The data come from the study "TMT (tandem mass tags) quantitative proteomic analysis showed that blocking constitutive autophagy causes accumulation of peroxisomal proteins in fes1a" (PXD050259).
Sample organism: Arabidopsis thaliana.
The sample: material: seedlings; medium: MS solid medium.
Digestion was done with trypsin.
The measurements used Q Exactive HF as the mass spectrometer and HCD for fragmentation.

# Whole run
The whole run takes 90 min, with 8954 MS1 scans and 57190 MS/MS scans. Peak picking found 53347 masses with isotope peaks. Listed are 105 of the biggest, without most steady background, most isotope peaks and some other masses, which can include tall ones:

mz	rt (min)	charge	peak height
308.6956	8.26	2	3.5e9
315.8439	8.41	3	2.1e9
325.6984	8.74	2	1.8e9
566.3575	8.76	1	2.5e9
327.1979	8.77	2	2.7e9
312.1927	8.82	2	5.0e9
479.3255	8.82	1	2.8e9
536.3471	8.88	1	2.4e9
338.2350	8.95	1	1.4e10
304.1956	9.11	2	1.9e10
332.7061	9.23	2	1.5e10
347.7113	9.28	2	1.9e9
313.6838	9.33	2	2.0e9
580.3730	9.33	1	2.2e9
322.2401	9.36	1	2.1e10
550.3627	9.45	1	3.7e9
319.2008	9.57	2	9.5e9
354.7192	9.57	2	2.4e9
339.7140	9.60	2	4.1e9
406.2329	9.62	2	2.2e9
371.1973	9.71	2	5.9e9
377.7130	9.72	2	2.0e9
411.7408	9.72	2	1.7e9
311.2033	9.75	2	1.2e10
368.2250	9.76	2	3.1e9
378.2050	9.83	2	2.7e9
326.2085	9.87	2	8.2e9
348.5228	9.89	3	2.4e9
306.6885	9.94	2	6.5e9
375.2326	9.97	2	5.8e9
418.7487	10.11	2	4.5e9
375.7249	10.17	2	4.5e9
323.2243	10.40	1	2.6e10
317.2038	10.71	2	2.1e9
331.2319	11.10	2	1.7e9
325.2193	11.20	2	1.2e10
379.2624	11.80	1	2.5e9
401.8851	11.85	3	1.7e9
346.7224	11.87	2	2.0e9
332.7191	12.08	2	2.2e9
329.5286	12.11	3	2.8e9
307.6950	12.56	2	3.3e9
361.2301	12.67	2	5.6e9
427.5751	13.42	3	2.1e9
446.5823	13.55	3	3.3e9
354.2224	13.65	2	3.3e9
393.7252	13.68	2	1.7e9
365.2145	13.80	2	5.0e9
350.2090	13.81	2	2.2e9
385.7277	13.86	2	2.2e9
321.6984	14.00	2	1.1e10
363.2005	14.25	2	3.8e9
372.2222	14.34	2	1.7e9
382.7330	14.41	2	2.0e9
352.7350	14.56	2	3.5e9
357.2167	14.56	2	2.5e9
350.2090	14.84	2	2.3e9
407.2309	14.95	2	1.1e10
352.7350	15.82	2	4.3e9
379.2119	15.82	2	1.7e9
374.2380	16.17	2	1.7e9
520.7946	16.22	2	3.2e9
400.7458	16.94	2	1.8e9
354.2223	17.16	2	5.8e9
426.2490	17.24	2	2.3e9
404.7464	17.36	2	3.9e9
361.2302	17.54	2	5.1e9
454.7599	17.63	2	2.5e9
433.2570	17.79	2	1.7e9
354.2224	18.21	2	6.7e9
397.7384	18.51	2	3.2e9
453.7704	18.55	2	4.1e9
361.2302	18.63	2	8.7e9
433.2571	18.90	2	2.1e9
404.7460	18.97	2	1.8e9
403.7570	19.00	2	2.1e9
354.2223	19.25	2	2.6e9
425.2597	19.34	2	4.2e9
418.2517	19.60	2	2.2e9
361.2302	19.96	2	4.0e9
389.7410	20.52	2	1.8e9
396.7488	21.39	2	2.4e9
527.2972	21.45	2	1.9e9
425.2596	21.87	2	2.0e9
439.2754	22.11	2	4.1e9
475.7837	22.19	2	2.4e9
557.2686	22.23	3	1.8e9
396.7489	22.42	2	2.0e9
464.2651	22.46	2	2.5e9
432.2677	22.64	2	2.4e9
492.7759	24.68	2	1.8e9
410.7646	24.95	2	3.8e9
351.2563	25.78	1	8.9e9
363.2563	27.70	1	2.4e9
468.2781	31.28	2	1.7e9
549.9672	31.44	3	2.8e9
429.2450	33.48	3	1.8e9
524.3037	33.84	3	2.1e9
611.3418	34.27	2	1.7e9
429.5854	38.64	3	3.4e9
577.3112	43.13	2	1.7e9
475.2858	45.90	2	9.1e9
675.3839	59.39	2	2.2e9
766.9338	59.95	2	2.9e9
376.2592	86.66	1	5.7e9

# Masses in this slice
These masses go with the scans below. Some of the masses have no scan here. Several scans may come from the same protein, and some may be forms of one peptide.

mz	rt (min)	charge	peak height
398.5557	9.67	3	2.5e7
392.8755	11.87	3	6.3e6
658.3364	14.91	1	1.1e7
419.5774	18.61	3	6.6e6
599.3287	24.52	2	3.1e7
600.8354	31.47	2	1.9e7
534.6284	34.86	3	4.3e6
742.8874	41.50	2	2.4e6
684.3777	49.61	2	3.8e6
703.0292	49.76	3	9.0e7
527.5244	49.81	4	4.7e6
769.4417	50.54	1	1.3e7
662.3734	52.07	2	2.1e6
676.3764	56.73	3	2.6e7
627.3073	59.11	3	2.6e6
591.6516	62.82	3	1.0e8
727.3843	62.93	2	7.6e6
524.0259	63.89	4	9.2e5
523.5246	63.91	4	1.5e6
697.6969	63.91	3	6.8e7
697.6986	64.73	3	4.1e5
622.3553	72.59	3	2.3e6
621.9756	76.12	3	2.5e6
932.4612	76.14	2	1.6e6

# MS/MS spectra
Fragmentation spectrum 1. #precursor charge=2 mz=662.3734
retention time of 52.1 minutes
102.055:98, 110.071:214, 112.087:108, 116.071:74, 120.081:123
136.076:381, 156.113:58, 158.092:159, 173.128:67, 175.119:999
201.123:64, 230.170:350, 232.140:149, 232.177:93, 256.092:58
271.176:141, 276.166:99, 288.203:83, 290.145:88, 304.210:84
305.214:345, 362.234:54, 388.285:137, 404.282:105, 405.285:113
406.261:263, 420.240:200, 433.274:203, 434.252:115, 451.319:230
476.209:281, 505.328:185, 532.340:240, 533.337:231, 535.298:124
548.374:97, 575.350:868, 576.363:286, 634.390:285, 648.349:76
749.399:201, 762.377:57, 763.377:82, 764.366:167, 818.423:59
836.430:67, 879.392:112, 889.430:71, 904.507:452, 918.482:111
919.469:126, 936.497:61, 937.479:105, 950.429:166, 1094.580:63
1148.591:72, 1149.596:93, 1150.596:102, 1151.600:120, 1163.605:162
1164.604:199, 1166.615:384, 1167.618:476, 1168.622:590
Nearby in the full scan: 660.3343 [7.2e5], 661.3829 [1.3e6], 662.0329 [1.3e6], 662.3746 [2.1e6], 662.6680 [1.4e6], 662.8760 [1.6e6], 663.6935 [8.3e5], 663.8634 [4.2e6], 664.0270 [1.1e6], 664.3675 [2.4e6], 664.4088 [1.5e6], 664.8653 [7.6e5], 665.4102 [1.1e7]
Top hit: (tmtpro)-DLTDSTVLR, 99%
Marked peaks: 175.119 = y1 | 575.350 = y5 | 904.507 = y8 | 305.214 = intact tag | 749.399 = b4 | 420.240 = b1 | 505.328 = a2 | 158.092 = y1-NH3 | 271.176 = y2-NH3 | 919.469 = b6-H2O | 112.087 = imm R-NH3 | 937.479 = b6 | 288.203 = y2 | 836.430 = b5 | 818.423 = b5-H2O

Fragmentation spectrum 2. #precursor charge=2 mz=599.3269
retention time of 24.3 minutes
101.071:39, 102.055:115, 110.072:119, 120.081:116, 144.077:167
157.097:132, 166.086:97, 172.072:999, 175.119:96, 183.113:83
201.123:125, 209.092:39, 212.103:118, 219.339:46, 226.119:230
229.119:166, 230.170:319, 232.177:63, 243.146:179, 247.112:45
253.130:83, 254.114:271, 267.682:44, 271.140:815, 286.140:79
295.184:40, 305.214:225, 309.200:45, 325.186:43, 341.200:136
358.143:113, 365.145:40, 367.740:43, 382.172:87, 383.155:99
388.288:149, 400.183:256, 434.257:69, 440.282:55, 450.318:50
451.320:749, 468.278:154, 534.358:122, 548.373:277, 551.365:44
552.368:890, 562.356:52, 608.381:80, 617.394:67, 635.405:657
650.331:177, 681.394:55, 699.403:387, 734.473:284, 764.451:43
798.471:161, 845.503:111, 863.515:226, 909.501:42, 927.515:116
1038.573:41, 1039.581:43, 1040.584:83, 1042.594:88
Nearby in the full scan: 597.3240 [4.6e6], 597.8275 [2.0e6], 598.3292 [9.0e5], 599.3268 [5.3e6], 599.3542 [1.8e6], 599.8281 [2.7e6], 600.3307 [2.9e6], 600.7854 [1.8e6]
Top hit: NGVEVM(ox)TK(tmtpro), 99%
Marked peaks: 172.072 = b2 | 552.368 = y2 | 271.140 = b3 | 451.320 = y1 | 635.405 = y3-CH4SO | 699.403 = y3 | 734.473 = y4-CH4SO | 254.114 = b3-NH3 | 400.183 = b4 | 863.515 = y5-CH4SO | 305.214 = intact tag | 243.146 = a3 | 144.077 = a2 | 229.119 = int. VE | 798.471 = y4 | 157.097 = int. GV | 201.123 = int. VE-CO | 534.358 = y2-H2O | 927.515 = y5 | 102.055 = imm E | 383.155 = b4-NH3 | 382.172 = b4-H2O | 253.130 = b3-H2O | 286.140 = int. GVE | 681.394 = y3-H2O | 247.112 = int. VM(ox) | 909.501 = y5-H2O

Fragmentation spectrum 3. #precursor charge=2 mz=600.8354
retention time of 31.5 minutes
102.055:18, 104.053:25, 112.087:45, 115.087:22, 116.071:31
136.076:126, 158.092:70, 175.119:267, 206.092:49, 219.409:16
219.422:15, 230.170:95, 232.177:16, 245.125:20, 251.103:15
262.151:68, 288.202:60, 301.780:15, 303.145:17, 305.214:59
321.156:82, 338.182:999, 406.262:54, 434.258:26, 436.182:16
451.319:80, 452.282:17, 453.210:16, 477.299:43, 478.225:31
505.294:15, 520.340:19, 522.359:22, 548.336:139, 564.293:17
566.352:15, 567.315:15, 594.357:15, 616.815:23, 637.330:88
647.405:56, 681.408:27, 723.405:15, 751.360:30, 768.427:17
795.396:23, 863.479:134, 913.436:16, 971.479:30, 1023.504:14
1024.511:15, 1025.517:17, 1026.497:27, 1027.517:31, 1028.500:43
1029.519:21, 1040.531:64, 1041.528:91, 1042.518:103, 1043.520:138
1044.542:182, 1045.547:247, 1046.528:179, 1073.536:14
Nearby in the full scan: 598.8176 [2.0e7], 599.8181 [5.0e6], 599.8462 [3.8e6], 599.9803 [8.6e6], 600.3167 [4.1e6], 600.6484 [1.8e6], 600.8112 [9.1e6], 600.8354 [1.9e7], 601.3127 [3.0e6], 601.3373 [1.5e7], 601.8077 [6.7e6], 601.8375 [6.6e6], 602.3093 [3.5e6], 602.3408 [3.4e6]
Top hit: (tmtpro)-TAAVTDYR, 90%
Marked peaks: 338.182 = y2 | 175.119 = y1 | 548.336 = b3 | 863.479 = b6 | 136.076 = imm Y | 321.156 = y2-NH3 | 158.092 = y1-NH3 | 305.214 = intact tag | 647.405 = b4 | 406.262 = b1 | 112.087 = imm R-NH3 | 477.299 = b2 | 795.396 = y7 | 520.340 = a3 | 436.182 = y3-NH3 | 453.210 = y3

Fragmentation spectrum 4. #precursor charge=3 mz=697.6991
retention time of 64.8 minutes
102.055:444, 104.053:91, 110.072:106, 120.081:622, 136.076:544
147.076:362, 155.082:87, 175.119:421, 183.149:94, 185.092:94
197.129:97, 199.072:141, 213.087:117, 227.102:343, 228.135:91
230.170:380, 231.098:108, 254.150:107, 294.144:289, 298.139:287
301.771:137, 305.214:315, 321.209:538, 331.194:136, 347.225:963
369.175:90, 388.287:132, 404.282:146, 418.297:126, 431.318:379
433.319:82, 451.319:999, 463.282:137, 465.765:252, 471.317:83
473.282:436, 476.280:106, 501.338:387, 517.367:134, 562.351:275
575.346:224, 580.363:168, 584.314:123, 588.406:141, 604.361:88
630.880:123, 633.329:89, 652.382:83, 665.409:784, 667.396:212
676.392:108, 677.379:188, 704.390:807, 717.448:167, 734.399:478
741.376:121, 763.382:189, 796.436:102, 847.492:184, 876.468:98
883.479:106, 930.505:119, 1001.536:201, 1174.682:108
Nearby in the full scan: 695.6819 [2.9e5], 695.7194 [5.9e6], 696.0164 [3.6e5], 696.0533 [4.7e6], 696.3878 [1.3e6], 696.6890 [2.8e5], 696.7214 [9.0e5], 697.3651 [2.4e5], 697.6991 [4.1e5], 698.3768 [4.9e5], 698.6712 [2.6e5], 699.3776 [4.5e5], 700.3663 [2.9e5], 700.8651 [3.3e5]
Top hit: (tmtpro)-SAVDGLTEMSESEK(tmtpro), 99%
Marked peaks: 451.319 = y1 | 734.399 = b5 | 102.055 = imm E | 305.214 = intact tag | 562.351 = b3 | 667.396 = y3 | 677.379 = b4 | 847.492 = b6 | 580.363 = y2 | 463.282 = b2 | 796.436 = y4 | 104.053 = imm M

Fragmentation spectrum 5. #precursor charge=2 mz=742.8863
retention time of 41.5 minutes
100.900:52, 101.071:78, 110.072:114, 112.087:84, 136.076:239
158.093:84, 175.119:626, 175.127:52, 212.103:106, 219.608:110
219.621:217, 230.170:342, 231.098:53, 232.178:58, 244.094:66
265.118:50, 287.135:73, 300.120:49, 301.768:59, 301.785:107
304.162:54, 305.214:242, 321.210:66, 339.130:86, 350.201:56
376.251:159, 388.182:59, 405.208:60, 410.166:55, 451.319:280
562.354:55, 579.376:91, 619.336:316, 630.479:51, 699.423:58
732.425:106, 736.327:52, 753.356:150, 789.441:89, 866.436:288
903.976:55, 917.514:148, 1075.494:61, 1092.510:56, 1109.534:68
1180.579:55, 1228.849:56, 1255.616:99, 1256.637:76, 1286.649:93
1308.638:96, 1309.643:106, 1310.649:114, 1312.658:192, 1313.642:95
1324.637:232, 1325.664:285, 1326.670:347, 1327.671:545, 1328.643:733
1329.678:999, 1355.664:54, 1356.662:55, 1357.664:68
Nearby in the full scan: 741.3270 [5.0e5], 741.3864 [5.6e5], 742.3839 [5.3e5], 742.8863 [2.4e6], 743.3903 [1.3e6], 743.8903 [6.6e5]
Top hit: (tmtpro)-ANEIGQYTER, 99%
Marked peaks: 175.119 = y1 | 619.336 = b3 | 866.436 = y7 | 305.214 = intact tag | 136.076 = imm Y | 376.251 = b1 | 753.356 = y6 | 917.514 = b6 | 1310.649 = b9 | 732.425 = b4 | 789.441 = b5 | 158.093 = y1-NH3 | 112.087 = imm R-NH3 | 101.071 = imm Q | 287.135 = y2-NH3 | 1109.534 = y9 | 405.208 = y3 | 388.182 = y3-NH3 | 1092.510 = y9-NH3 | 304.162 = y2 | 736.327 = y6-NH3

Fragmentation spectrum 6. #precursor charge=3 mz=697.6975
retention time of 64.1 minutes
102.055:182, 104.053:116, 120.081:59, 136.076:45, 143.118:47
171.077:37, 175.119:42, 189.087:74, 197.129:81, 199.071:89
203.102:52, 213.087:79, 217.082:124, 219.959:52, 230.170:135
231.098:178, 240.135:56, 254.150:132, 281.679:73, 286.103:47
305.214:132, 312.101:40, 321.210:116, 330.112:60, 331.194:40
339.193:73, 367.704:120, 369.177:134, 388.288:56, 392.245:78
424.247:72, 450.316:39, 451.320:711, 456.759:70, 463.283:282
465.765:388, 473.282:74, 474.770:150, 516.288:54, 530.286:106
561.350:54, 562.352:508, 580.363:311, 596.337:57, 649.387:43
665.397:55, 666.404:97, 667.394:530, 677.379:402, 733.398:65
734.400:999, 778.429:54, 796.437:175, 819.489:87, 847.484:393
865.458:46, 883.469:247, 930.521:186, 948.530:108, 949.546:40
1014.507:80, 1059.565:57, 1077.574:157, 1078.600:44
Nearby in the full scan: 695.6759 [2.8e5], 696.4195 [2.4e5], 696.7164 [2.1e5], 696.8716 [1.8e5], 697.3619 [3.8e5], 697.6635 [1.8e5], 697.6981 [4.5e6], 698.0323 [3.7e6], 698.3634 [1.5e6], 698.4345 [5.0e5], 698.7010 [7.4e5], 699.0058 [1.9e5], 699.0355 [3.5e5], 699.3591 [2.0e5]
The same precursor as scan 4. Recurring here: scan 4's b3, b4, b5, b6, y1, y2, y3 and y4.
Top hit: (tmtpro)-SAVDGLTEMSESEK(tmtpro), 99%
Marked peaks: 734.400 = b5 | 451.320 = y1 | 667.394 = y3 | 562.352 = b3 | 677.379 = b4 | 847.484 = b6 | 580.363 = y2 | 463.283 = b2 | 883.469 = y5 | 930.521 = b7-H2O | 102.055 = imm E | 231.098 = int. TE | 796.437 = y4 | 1077.574 = b8 | 305.214 = intact tag | 217.082 = int. SE | 104.053 = imm M | 948.530 = b7 | 199.071 = int. SE-H2O | 819.489 = a6 | 1014.507 = y6 | 213.087 = int. TE-H2O | 392.245 = b1 | 189.087 = int. SE-CO | 281.679 = y2-H2O^2+ | 1059.565 = b8-H2O | 778.429 = y4-H2O | 203.102 = int. TE-CO | 865.458 = y5-H2O | 649.387 = y3-H2O

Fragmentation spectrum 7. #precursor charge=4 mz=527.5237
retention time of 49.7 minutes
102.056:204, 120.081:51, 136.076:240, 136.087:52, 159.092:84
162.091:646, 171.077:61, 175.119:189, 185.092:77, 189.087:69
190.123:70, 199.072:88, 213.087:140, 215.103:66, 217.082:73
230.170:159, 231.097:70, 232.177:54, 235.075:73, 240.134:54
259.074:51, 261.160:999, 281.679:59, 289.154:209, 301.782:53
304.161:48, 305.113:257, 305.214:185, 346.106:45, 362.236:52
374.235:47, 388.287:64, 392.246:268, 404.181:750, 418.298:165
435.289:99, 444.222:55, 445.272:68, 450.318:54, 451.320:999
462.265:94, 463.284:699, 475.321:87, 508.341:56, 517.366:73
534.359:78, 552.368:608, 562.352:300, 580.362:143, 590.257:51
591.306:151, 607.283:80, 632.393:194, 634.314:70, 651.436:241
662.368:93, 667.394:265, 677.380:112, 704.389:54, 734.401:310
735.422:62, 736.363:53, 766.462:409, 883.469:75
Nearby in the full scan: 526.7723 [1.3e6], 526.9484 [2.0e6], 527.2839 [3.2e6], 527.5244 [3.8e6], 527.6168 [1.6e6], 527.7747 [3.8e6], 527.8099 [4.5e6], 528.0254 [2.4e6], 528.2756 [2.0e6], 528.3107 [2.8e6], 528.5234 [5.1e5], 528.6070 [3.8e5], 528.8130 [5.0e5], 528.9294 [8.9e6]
Compared with scan 4, the neutral mass is about 15.99 Da heavier. The peaks in common include scan 4's b2, b3, b4, b5, y1, y2 and y3.
Top hit: (tmtpro)-SAVDGLTEM(ox)SESEK(tmtpro), 99%
Marked peaks: 451.320 = y1 | 463.284 = b2 | 734.401 = b5 | 562.352 = b3 | 392.246 = b1 | 667.394 = y3 | 102.056 = imm E | 305.214 = intact tag | 580.362 = y2 | 677.380 = b4 | 435.289 = a2 | 534.359 = a3 | 883.469 = y5 | 445.272 = b2-H2O | 281.679 = y2-H2O^2+

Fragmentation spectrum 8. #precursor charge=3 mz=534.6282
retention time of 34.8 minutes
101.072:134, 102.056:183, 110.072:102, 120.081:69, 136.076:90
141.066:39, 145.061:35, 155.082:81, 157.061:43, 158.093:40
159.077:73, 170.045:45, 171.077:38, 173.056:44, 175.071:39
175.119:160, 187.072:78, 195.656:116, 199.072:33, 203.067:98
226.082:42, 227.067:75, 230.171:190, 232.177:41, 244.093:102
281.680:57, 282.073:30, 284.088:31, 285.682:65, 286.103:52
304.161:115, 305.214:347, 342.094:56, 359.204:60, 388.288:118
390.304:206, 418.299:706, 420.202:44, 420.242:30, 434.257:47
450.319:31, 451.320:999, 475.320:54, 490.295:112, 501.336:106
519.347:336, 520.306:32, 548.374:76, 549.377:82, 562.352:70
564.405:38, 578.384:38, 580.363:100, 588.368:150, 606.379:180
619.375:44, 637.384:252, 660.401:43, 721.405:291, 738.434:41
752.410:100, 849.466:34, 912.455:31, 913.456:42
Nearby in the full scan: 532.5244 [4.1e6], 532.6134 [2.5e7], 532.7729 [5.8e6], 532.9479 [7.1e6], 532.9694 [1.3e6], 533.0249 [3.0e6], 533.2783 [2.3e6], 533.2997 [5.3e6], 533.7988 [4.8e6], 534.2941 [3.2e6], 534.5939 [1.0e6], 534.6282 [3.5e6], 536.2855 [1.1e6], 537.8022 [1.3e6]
Top hit: (tmtpro)-ITSDQDGEK(tmtpro) picked at isotope +1, 99%
Marked peaks: 451.320 = y1 | 418.299 = b1 | 305.214 = intact tag | 519.347 = b2 | 721.405 = b4 | 637.384 = y3 | 390.304 = a1 | 102.056 = imm E | 606.379 = b3 | 588.368 = b3-H2O | 101.072 = imm Q | 501.336 = b2-H2O | 244.093 = int. DQ | 752.410 = y4 | 580.363 = y2 | 203.067 = int. SD | 187.072 = int. GE | 159.077 = int. GE-CO | 562.352 = y2-H2O | 281.680 = y2-H2O^2+ | 619.375 = y3-H2O | 173.056 = int. DG | 175.071 = int. SD-CO | 578.384 = a3 | 145.061 = int. DG-CO | 849.466 = b5

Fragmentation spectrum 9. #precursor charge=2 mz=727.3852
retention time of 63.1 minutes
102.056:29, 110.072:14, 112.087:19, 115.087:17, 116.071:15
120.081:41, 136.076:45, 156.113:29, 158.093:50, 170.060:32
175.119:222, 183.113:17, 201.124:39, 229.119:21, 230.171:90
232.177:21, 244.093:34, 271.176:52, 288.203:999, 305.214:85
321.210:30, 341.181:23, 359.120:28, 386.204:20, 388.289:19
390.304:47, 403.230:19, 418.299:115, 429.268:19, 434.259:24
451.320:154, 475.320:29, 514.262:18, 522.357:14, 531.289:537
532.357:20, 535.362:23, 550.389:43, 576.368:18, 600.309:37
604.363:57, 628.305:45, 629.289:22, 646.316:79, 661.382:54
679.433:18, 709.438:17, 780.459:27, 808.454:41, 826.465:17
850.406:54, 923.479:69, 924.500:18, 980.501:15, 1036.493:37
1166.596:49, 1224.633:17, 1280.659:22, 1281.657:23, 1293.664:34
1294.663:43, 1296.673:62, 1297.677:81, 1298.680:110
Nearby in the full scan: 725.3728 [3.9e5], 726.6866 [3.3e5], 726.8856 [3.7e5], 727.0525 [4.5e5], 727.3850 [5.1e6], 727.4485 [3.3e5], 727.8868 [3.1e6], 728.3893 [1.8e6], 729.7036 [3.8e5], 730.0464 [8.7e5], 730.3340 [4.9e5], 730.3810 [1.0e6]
Top hit: (tmtpro)-LGEGFN(deam)GADLR, 99%
Marked peaks: 288.203 = y2 | 531.289 = y5 | 175.119 = y1 | 418.299 = b1 | 305.214 = intact tag | 646.316 = y6 | 923.479 = b6 | 604.363 = b3 | 661.382 = b4 | 850.406 = y8 | 271.176 = y2-NH3 | 158.093 = y1-NH3 | 390.304 = a1 | 628.305 = y6-H2O | 808.454 = b5 | 120.081 = imm F | 201.124 = int. DL-CO | 244.093 = int. GEG | 102.056 = imm E | 475.320 = b2 | 359.120 = int. N(deam)GAD | 780.459 = a5 | 629.289 = y6-NH3 | 229.119 = int. DL | 386.204 = y3-NH3 | 112.087 = imm R-NH3 | 403.230 = y3 | 576.368 = a3 | 514.262 = y5-NH3 | 980.501 = b7

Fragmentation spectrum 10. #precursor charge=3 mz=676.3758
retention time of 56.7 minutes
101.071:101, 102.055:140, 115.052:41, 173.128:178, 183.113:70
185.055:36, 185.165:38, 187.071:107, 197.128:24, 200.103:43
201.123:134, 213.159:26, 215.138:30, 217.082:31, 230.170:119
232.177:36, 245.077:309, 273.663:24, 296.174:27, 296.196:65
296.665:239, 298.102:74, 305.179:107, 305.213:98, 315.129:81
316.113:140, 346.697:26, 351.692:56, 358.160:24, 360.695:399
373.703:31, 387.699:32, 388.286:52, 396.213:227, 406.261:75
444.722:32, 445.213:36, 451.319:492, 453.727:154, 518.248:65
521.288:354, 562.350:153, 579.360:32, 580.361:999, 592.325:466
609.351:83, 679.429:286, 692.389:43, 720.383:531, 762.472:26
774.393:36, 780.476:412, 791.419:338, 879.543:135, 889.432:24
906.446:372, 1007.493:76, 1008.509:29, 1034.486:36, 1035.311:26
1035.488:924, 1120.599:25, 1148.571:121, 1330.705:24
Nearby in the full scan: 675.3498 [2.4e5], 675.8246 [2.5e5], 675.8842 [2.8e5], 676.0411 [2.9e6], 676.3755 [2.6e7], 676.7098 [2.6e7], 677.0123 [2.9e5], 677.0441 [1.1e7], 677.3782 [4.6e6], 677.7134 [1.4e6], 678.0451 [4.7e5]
Top hit: (tmtpro)-TDAQADEIVTVEK(tmtpro), 99%
Marked peaks: 580.361 = y2 | 1035.488 = b7 | 720.383 = b4 | 451.319 = y1 | 592.325 = b3 | 780.476 = y4 | 906.446 = b6 | 521.288 = b2 | 791.419 = b5 | 245.077 = int. DE | 679.429 = y3 | 173.128 = int. VT-CO | 562.350 = y2-H2O | 316.113 = int. ADE | 102.055 = imm E | 879.543 = y5 | 201.123 = int. VT | 1148.571 = b8 | 187.071 = int. DA | 101.071 = imm Q | 305.213 = intact tag | 315.129 = int. DAQ | 1007.493 = a7 | 406.261 = b1 | 298.102 = int. ADE-H2O | 183.113 = int. VT-H2O | 200.103 = int. AQ | 692.389 = a4 | 185.165 = int. IV-CO | 774.393 = b5-NH3 | 217.082 = int. DE-CO | 762.472 = y4-H2O | 213.159 = int. IV | 358.160 = int. DEI

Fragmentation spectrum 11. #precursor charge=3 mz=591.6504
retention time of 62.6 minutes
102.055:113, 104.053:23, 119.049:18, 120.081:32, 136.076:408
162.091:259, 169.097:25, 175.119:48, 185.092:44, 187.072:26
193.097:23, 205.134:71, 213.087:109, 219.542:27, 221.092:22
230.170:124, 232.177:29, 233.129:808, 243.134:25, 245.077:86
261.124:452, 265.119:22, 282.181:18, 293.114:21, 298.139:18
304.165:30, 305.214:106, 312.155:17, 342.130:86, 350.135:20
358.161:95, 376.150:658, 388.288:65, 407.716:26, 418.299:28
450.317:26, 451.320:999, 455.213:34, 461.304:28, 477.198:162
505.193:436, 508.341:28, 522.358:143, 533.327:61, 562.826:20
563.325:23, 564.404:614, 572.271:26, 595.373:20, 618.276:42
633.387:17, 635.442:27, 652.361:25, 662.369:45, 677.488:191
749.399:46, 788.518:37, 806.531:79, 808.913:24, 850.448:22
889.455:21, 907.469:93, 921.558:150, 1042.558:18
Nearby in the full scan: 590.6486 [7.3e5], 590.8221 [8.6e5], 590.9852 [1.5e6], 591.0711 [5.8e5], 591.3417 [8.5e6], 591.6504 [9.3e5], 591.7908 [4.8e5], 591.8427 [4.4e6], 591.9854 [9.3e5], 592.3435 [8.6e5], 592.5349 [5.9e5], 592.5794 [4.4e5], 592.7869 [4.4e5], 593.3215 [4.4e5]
Top hit: no peptide assigned

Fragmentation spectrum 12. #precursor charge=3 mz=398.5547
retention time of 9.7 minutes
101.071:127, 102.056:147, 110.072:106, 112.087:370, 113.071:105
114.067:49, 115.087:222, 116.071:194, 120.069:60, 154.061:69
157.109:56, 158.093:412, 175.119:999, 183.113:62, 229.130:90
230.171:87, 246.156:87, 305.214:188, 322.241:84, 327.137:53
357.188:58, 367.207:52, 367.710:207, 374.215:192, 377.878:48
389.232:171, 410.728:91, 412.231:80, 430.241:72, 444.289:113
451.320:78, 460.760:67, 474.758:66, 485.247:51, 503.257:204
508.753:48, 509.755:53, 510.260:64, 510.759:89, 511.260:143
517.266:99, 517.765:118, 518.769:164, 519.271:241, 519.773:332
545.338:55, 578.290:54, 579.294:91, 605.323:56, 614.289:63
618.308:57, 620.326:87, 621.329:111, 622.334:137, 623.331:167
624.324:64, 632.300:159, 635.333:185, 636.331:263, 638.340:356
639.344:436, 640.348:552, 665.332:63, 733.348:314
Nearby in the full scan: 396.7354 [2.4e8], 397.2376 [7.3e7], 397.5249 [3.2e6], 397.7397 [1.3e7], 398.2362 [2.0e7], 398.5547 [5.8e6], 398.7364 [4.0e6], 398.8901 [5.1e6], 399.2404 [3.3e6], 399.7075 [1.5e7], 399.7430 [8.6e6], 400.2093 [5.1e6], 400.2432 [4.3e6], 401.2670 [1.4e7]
Top hit: (tmtpro)-RTEEQAR, 90%
Marked peaks: 175.119 = y1 | 158.093 = y1-NH3 | 112.087 = imm R-NH3 | 733.348 = y6 | 503.257 = y4 | 374.215 = y3 | 305.214 = intact tag | 632.300 = y5 | 102.056 = imm E | 101.071 = imm Q | 410.728 = b4^2+ | 229.130 = y2-NH3 | 246.156 = y2 | 474.758 = b5^2+ | 614.289 = y5-H2O | 357.188 = y3-NH3 | 157.109 = y1-H2O | 545.338 = b2-NH3 | 485.247 = y4-H2O

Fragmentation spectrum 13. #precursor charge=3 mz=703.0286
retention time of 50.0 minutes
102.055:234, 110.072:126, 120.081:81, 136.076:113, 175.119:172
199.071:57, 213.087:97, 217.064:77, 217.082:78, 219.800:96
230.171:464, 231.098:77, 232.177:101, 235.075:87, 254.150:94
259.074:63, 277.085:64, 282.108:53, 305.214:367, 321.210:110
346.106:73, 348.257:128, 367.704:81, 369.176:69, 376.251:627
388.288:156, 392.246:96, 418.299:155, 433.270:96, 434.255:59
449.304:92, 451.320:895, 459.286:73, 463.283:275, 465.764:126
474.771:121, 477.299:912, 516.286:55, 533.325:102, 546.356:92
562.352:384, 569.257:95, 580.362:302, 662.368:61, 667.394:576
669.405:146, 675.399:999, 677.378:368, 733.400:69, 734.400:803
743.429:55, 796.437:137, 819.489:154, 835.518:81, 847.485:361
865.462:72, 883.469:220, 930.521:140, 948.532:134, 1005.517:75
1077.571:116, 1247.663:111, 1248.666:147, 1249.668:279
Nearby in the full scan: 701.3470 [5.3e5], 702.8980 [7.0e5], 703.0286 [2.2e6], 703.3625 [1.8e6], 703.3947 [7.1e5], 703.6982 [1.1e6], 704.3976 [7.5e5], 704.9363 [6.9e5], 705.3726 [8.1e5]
The same neutral mass as scan 7, at another charge and at about the same time. Shared peaks include that scan's b2, b3, b4, b5, y1, y2, y3 and y5.
Top hit: (tmtpro)-SAVDGLTEM(ox)SESEK(tmtpro), 99%
Marked peaks: 451.320 = y1 | 734.400 = b5 | 667.394 = y3 | 562.352 = b3 | 677.378 = b4 | 305.214 = intact tag | 847.485 = b6 | 580.362 = y2 | 463.283 = b2 | 102.055 = imm E | 883.469 = y5 | 819.489 = a6 | 930.521 = b7-H2O | 796.437 = y4 | 948.532 = b7 | 1077.571 = b8 | 392.246 = b1 | 865.462 = y5-H2O

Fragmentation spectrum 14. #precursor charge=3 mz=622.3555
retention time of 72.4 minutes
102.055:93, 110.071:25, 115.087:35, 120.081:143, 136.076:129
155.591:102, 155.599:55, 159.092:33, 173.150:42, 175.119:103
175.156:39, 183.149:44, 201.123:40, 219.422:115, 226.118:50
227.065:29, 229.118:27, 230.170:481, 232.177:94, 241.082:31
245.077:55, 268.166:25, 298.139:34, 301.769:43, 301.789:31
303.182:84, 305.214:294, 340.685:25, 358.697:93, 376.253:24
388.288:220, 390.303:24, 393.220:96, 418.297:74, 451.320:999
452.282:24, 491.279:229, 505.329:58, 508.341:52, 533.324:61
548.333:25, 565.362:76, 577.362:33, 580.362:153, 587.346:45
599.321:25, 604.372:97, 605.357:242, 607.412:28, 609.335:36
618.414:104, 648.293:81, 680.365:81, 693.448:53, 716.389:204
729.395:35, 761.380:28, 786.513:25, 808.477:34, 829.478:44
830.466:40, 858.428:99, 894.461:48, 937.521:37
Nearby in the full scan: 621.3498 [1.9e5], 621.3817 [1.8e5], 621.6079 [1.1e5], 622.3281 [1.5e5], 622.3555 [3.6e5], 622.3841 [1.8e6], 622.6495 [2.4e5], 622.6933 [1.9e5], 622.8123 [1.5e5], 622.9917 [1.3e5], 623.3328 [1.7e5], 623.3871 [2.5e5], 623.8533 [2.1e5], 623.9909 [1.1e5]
Top hit: (tmtpro)-ADPQLVEDLEK(tmtpro), 99%
Marked peaks: 451.320 = y1 | 305.214 = intact tag | 491.279 = b2 | 716.389 = b4 | 580.362 = y2 | 102.055 = imm E | 693.448 = y3 | 829.478 = b5 | 937.521 = y5 | 808.477 = y4 | 376.253 = b1

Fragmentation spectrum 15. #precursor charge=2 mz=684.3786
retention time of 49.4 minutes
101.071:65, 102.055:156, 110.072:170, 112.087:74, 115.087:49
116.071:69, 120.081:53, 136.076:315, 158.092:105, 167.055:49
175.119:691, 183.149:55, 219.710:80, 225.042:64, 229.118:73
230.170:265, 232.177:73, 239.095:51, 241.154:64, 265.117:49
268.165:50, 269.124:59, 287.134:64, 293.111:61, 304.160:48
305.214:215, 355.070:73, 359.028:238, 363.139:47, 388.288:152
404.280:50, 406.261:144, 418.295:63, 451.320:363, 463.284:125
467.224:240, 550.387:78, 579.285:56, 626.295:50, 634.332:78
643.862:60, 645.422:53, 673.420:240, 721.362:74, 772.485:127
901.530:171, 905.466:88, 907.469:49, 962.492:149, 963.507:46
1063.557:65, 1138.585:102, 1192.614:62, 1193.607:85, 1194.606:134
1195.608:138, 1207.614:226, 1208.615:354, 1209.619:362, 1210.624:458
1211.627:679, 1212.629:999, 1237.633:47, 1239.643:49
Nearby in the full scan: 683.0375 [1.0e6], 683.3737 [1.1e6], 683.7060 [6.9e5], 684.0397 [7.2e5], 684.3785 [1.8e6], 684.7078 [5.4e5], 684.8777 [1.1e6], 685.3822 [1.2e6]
Top hit: (tmtpro)-TGPLVEYER, 99%
Marked peaks: 175.119 = y1 | 136.076 = imm Y | 467.224 = y3 | 673.420 = b4 | 305.214 = intact tag | 901.530 = b6 | 102.055 = imm E | 962.492 = y8 | 406.261 = b1 | 772.485 = b5 | 463.284 = b2 | 158.092 = y1-NH3 | 905.466 = y7 | 112.087 = imm R-NH3 | 287.134 = y2-NH3 | 645.422 = a4 | 268.165 = int. GPL | 304.160 = y2

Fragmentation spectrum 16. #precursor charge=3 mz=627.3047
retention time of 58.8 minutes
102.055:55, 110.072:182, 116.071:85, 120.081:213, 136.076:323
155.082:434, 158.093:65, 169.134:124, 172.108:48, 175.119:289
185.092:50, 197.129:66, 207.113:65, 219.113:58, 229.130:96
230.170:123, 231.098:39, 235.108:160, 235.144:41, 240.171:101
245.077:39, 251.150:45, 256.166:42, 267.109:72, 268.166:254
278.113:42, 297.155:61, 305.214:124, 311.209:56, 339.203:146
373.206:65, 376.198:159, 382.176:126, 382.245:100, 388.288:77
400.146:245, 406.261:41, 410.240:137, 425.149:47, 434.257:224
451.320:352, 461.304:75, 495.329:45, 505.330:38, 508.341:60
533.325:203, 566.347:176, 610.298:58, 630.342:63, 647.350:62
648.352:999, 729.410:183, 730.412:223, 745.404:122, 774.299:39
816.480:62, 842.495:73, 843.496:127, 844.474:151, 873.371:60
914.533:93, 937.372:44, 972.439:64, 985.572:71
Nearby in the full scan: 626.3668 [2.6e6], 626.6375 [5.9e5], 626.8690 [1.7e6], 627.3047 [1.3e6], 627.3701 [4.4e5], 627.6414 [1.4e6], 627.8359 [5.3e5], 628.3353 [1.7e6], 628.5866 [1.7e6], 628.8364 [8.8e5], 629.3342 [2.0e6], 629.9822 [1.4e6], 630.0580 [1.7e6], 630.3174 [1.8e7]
Top hit: (tmtpro)-EVDPVVYNM(ox)LHED, 99%
Marked peaks: 648.352 = b3 | 136.076 = imm Y | 400.146 = y3 | 434.257 = b1 | 533.325 = b2 | 110.072 = imm H | 844.474 = b5 | 305.214 = intact tag | 745.404 = b4 | 972.439 = y8-CH4SO | 630.342 = b3-H2O | 816.480 = a5 | 873.371 = y7-CH4SO | 102.055 = imm E | 425.149 = int. YNM(ox) | 937.372 = y7 | 406.261 = a1 | 245.077 = y2-H2O | 505.330 = a2

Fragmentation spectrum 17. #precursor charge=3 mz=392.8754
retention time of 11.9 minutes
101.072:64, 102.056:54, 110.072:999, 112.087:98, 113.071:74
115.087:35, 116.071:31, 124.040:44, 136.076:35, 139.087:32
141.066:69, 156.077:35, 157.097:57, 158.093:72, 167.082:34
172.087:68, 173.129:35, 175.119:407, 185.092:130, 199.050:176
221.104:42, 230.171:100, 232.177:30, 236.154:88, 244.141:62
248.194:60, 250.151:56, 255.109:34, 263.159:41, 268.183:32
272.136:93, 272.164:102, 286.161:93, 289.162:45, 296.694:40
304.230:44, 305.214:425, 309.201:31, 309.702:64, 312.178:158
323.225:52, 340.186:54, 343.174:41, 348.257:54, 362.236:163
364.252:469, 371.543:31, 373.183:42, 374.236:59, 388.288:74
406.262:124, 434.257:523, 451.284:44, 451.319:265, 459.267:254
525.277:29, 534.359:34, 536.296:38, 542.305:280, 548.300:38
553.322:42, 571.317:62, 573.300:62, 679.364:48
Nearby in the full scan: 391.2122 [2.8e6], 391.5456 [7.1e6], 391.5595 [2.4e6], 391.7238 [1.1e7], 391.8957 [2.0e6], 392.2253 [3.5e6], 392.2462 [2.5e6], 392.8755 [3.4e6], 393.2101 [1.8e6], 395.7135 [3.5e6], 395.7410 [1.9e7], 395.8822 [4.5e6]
Top hit: (tmtpro)-EHM(ox)GINR, 55%
Marked peaks: 110.072 = imm H | 434.257 = b1 | 305.214 = intact tag | 175.119 = y1 | 542.305 = y5-CH4SO | 459.267 = y4 | 406.262 = a1 | 112.087 = imm R-NH3 | 272.136 = y2-NH3 | 286.161 = b2^2+ | 158.093 = y1-NH3 | 571.317 = b2 | 102.056 = imm E | 679.364 = y6-CH4SO | 289.162 = y2 | 371.543 = parent-CH4SO^3+

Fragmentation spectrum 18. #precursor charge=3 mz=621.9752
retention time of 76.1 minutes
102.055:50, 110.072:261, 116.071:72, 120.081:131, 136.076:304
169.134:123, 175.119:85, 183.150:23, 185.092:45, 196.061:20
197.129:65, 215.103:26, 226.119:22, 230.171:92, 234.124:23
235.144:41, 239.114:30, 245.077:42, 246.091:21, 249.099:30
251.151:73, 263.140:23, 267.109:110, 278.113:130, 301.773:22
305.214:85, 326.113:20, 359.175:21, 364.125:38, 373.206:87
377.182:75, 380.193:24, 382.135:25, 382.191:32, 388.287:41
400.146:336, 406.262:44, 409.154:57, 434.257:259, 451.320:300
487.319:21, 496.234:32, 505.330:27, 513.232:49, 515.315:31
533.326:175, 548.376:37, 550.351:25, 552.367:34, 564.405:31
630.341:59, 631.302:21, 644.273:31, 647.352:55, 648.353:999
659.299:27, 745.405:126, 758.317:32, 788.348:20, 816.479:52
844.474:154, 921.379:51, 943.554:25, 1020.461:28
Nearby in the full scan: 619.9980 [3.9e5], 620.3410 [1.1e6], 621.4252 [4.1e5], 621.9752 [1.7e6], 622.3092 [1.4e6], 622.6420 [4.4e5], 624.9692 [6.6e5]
Against scan 16, the neutral mass is about 15.99 Da lighter. Shared peaks include that scan's b1, b2, b3, b4, b5 and y3. Moved by the same mass: scan 16's y7 to 921.379.
Top hit: (tmtpro)-EVDPVVYNMLHED, 99%
Marked peaks: 648.353 = b3 | 400.146 = y3 | 136.076 = imm Y | 110.072 = imm H | 434.257 = b1 | 533.326 = b2 | 844.474 = b5 | 278.113 = int. YN | 745.405 = b4 | 169.134 = int. PV-CO | 267.109 = int. HE | 305.214 = intact tag | 377.182 = int. VYN | 251.151 = int. LH | 197.129 = int. PV | 630.341 = b3-H2O | 409.154 = int. YNM | 816.479 = a5 | 921.379 = y7 | 102.055 = imm E | 513.232 = y4 | 406.262 = a1 | 245.077 = y2-H2O | 235.144 = int. VY-CO | 382.191 = int. MLH | 758.317 = y6 | 496.234 = int. NMLH | 644.273 = y5 | 515.315 = b2-H2O | 239.114 = int. HE-CO | 249.099 = int. HE-H2O | 505.330 = a2 | 215.103 = int. VD | 382.135 = y3-H2O | 380.193 = int. LHE | 263.140 = int. VY | 359.175 = int. NML | 246.091 = int. NM

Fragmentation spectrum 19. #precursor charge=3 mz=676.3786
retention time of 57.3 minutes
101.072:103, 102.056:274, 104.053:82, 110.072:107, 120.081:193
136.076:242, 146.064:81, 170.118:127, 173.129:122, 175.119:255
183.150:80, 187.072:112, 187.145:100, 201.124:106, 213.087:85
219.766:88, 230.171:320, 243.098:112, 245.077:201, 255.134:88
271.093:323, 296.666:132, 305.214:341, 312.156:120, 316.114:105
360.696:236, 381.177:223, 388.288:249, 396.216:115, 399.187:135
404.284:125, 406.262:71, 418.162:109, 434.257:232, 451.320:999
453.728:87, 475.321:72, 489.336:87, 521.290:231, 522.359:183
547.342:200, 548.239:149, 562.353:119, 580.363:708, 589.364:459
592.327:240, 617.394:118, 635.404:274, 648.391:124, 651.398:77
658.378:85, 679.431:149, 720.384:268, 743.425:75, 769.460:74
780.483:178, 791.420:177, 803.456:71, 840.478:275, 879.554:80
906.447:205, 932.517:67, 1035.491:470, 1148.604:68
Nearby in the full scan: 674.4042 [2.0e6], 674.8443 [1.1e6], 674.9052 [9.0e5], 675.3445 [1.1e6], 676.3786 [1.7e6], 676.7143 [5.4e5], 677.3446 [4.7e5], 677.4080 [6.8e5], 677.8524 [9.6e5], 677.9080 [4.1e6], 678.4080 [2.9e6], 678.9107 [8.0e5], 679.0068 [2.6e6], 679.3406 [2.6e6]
The same precursor as scan 10. Recurring here: scan 10's b5, b6, b7, y1, y2, y3, y4 and y5.
Top hit: (tmtpro)-TDAQADEIVTVEK(tmtpro), 99%
Marked peaks: 451.320 = y1 | 580.363 = y2 | 1035.491 = b7 | 305.214 = intact tag | 102.056 = imm E | 720.384 = b4 | 592.327 = b3 | 521.290 = b2 | 906.447 = b6 | 780.483 = y4 | 791.420 = b5 | 679.431 = y3 | 562.353 = y2-H2O | 316.114 = int. ADE | 101.072 = imm Q | 879.554 = y5 | 406.262 = b1

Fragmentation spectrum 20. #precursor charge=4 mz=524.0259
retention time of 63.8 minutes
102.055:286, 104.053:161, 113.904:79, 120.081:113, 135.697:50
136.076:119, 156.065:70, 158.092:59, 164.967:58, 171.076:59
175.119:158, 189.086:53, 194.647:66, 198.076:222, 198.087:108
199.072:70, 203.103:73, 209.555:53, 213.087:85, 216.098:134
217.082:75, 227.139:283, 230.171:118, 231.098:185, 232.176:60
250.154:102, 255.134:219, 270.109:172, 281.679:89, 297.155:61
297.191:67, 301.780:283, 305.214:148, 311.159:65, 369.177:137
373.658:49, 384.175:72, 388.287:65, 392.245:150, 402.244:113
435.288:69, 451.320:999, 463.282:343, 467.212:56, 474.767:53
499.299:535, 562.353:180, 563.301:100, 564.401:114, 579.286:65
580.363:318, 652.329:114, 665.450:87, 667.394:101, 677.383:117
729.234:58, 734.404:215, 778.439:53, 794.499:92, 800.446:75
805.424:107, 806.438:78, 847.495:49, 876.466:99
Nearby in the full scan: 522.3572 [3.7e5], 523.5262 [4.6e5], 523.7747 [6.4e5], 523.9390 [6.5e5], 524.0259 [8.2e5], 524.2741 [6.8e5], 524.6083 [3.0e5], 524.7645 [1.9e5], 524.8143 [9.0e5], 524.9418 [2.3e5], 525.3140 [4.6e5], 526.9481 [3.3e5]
Top hit: (tmtpro)-SAVDGLTEMSESEK(tmtpro) picked at isotope +2, 99%
Marked peaks: 451.320 = y1 | 463.282 = b2 | 580.363 = y2 | 102.055 = imm E | 734.404 = b5 | 562.353 = b3 | 104.053 = imm M | 392.245 = b1 | 305.214 = intact tag | 677.383 = b4 | 667.394 = y3 | 281.679 = y2-H2O^2+ | 435.288 = a2 | 778.439 = y4-H2O | 847.495 = b6

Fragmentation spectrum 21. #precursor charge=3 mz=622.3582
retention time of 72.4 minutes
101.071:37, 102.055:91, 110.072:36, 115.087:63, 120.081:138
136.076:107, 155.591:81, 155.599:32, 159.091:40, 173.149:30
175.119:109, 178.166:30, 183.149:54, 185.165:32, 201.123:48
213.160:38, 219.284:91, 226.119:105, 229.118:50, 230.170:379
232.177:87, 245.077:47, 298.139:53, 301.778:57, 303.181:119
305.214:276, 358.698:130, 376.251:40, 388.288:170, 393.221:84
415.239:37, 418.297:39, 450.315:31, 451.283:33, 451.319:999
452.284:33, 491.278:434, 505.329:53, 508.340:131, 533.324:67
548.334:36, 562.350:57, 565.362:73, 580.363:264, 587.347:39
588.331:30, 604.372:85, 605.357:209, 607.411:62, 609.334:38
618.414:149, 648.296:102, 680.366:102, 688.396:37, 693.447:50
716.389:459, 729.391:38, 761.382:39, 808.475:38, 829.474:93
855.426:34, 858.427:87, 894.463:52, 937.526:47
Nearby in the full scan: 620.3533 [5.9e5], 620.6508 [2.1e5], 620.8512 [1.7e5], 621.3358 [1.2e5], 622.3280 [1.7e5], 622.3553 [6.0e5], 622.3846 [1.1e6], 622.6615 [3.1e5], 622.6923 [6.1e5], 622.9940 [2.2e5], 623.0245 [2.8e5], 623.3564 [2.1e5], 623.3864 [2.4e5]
Same precursor as scan 14 and at about the same time. The peaks in common include scan 14's b1, b2, b4, b5, y1, y2, y3 and y4.
Top hit: (tmtpro)-ADPQLVEDLEK(tmtpro), 99%
Marked peaks: 451.319 = y1 | 716.389 = b4 | 491.278 = b2 | 305.214 = intact tag | 580.363 = y2 | 829.474 = b5 | 102.055 = imm E | 562.350 = y2-H2O | 693.447 = y3 | 376.251 = b1 | 808.475 = y4 | 101.071 = imm Q | 688.396 = a4 | 588.331 = b3

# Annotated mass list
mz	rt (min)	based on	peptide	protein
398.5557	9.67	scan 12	(tmtpro)-RTEEQAR	RPI3
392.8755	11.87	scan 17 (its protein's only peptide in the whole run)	(tmtpro)-EHM(ox)GINR (uncertain)	GOS11, if the peptide is right (rests on one peptide)
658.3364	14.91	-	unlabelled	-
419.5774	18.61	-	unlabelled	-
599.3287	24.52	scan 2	NGVEVM(ox)TK(tmtpro)	RPI3
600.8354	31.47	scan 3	(tmtpro)-TAAVTDYR	RPT4B
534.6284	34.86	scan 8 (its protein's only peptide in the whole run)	(tmtpro)-ITSDQDGEK(tmtpro) picked at isotope +1	MRF1 (rests on one peptide)
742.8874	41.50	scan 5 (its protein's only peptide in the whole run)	(tmtpro)-ANEIGQYTER	RPS15AB (rests on one peptide)
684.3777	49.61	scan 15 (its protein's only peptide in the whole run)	(tmtpro)-TGPLVEYER	hypothetical protein (A0A178UYG0) (rests on one peptide)
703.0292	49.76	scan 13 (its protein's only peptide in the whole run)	(tmtpro)-SAVDGLTEM(ox)SESEK(tmtpro)	UGP2 (rests on one peptide)
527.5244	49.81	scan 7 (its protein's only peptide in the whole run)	(tmtpro)-SAVDGLTEM(ox)SESEK(tmtpro)	UGP2 (rests on one peptide)
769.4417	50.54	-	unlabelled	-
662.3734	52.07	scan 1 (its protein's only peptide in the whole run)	(tmtpro)-DLTDSTVLR	Adenylosuccinate lyase (Q8RY94) (rests on one peptide)
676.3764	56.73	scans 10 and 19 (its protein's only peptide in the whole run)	(tmtpro)-TDAQADEIVTVEK(tmtpro)	Small ribosomal subunit protein bS20c (A0A7G2ELT2) (rests on one peptide)
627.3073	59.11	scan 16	(tmtpro)-EVDPVVYNM(ox)LHED	RPT4B (or a close relative)
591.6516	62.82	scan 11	unlabelled	-
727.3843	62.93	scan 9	(tmtpro)-LGEGFN(deam)GADLR	RPT4B
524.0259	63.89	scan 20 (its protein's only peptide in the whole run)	(tmtpro)-SAVDGLTEMSESEK(tmtpro) picked at isotope +2	UGP2 (rests on one peptide)
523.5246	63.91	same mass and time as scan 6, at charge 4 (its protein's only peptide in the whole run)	(tmtpro)-SAVDGLTEMSESEK(tmtpro)	UGP2 (rests on one peptide)
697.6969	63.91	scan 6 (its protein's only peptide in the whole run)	(tmtpro)-SAVDGLTEMSESEK(tmtpro)	UGP2 (rests on one peptide)
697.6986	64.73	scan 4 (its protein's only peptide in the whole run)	(tmtpro)-SAVDGLTEMSESEK(tmtpro)	UGP2 (rests on one peptide)
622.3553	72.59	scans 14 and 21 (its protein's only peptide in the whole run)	(tmtpro)-ADPQLVEDLEK(tmtpro)	RING-type domain-containing protein (A0A178VJF6) (rests on one peptide)
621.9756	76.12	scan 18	(tmtpro)-EVDPVVYNMLHED	RPT4B (or a close relative)
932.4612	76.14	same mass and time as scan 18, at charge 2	(tmtpro)-EVDPVVYNMLHED	RPT4B (or a close relative)

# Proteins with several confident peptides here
- Scans 2 and 12: 2 peptides of Probable ribose-5-phosphate isomerase 3, chloroplastic (RPI3, Q9S726). These scans cover residues 101-107 and 269-276 of its 276 residues.
- Scans 3, 9, 16 and 18: 3 peptides of 26S proteasome regulatory subunit S10B homolog B (RPT4B, Q9MAK9). These scans cover residues 12-19, 120-132 and 340-350 of its 399 residues. 1 of the peptides could also come from a close relative.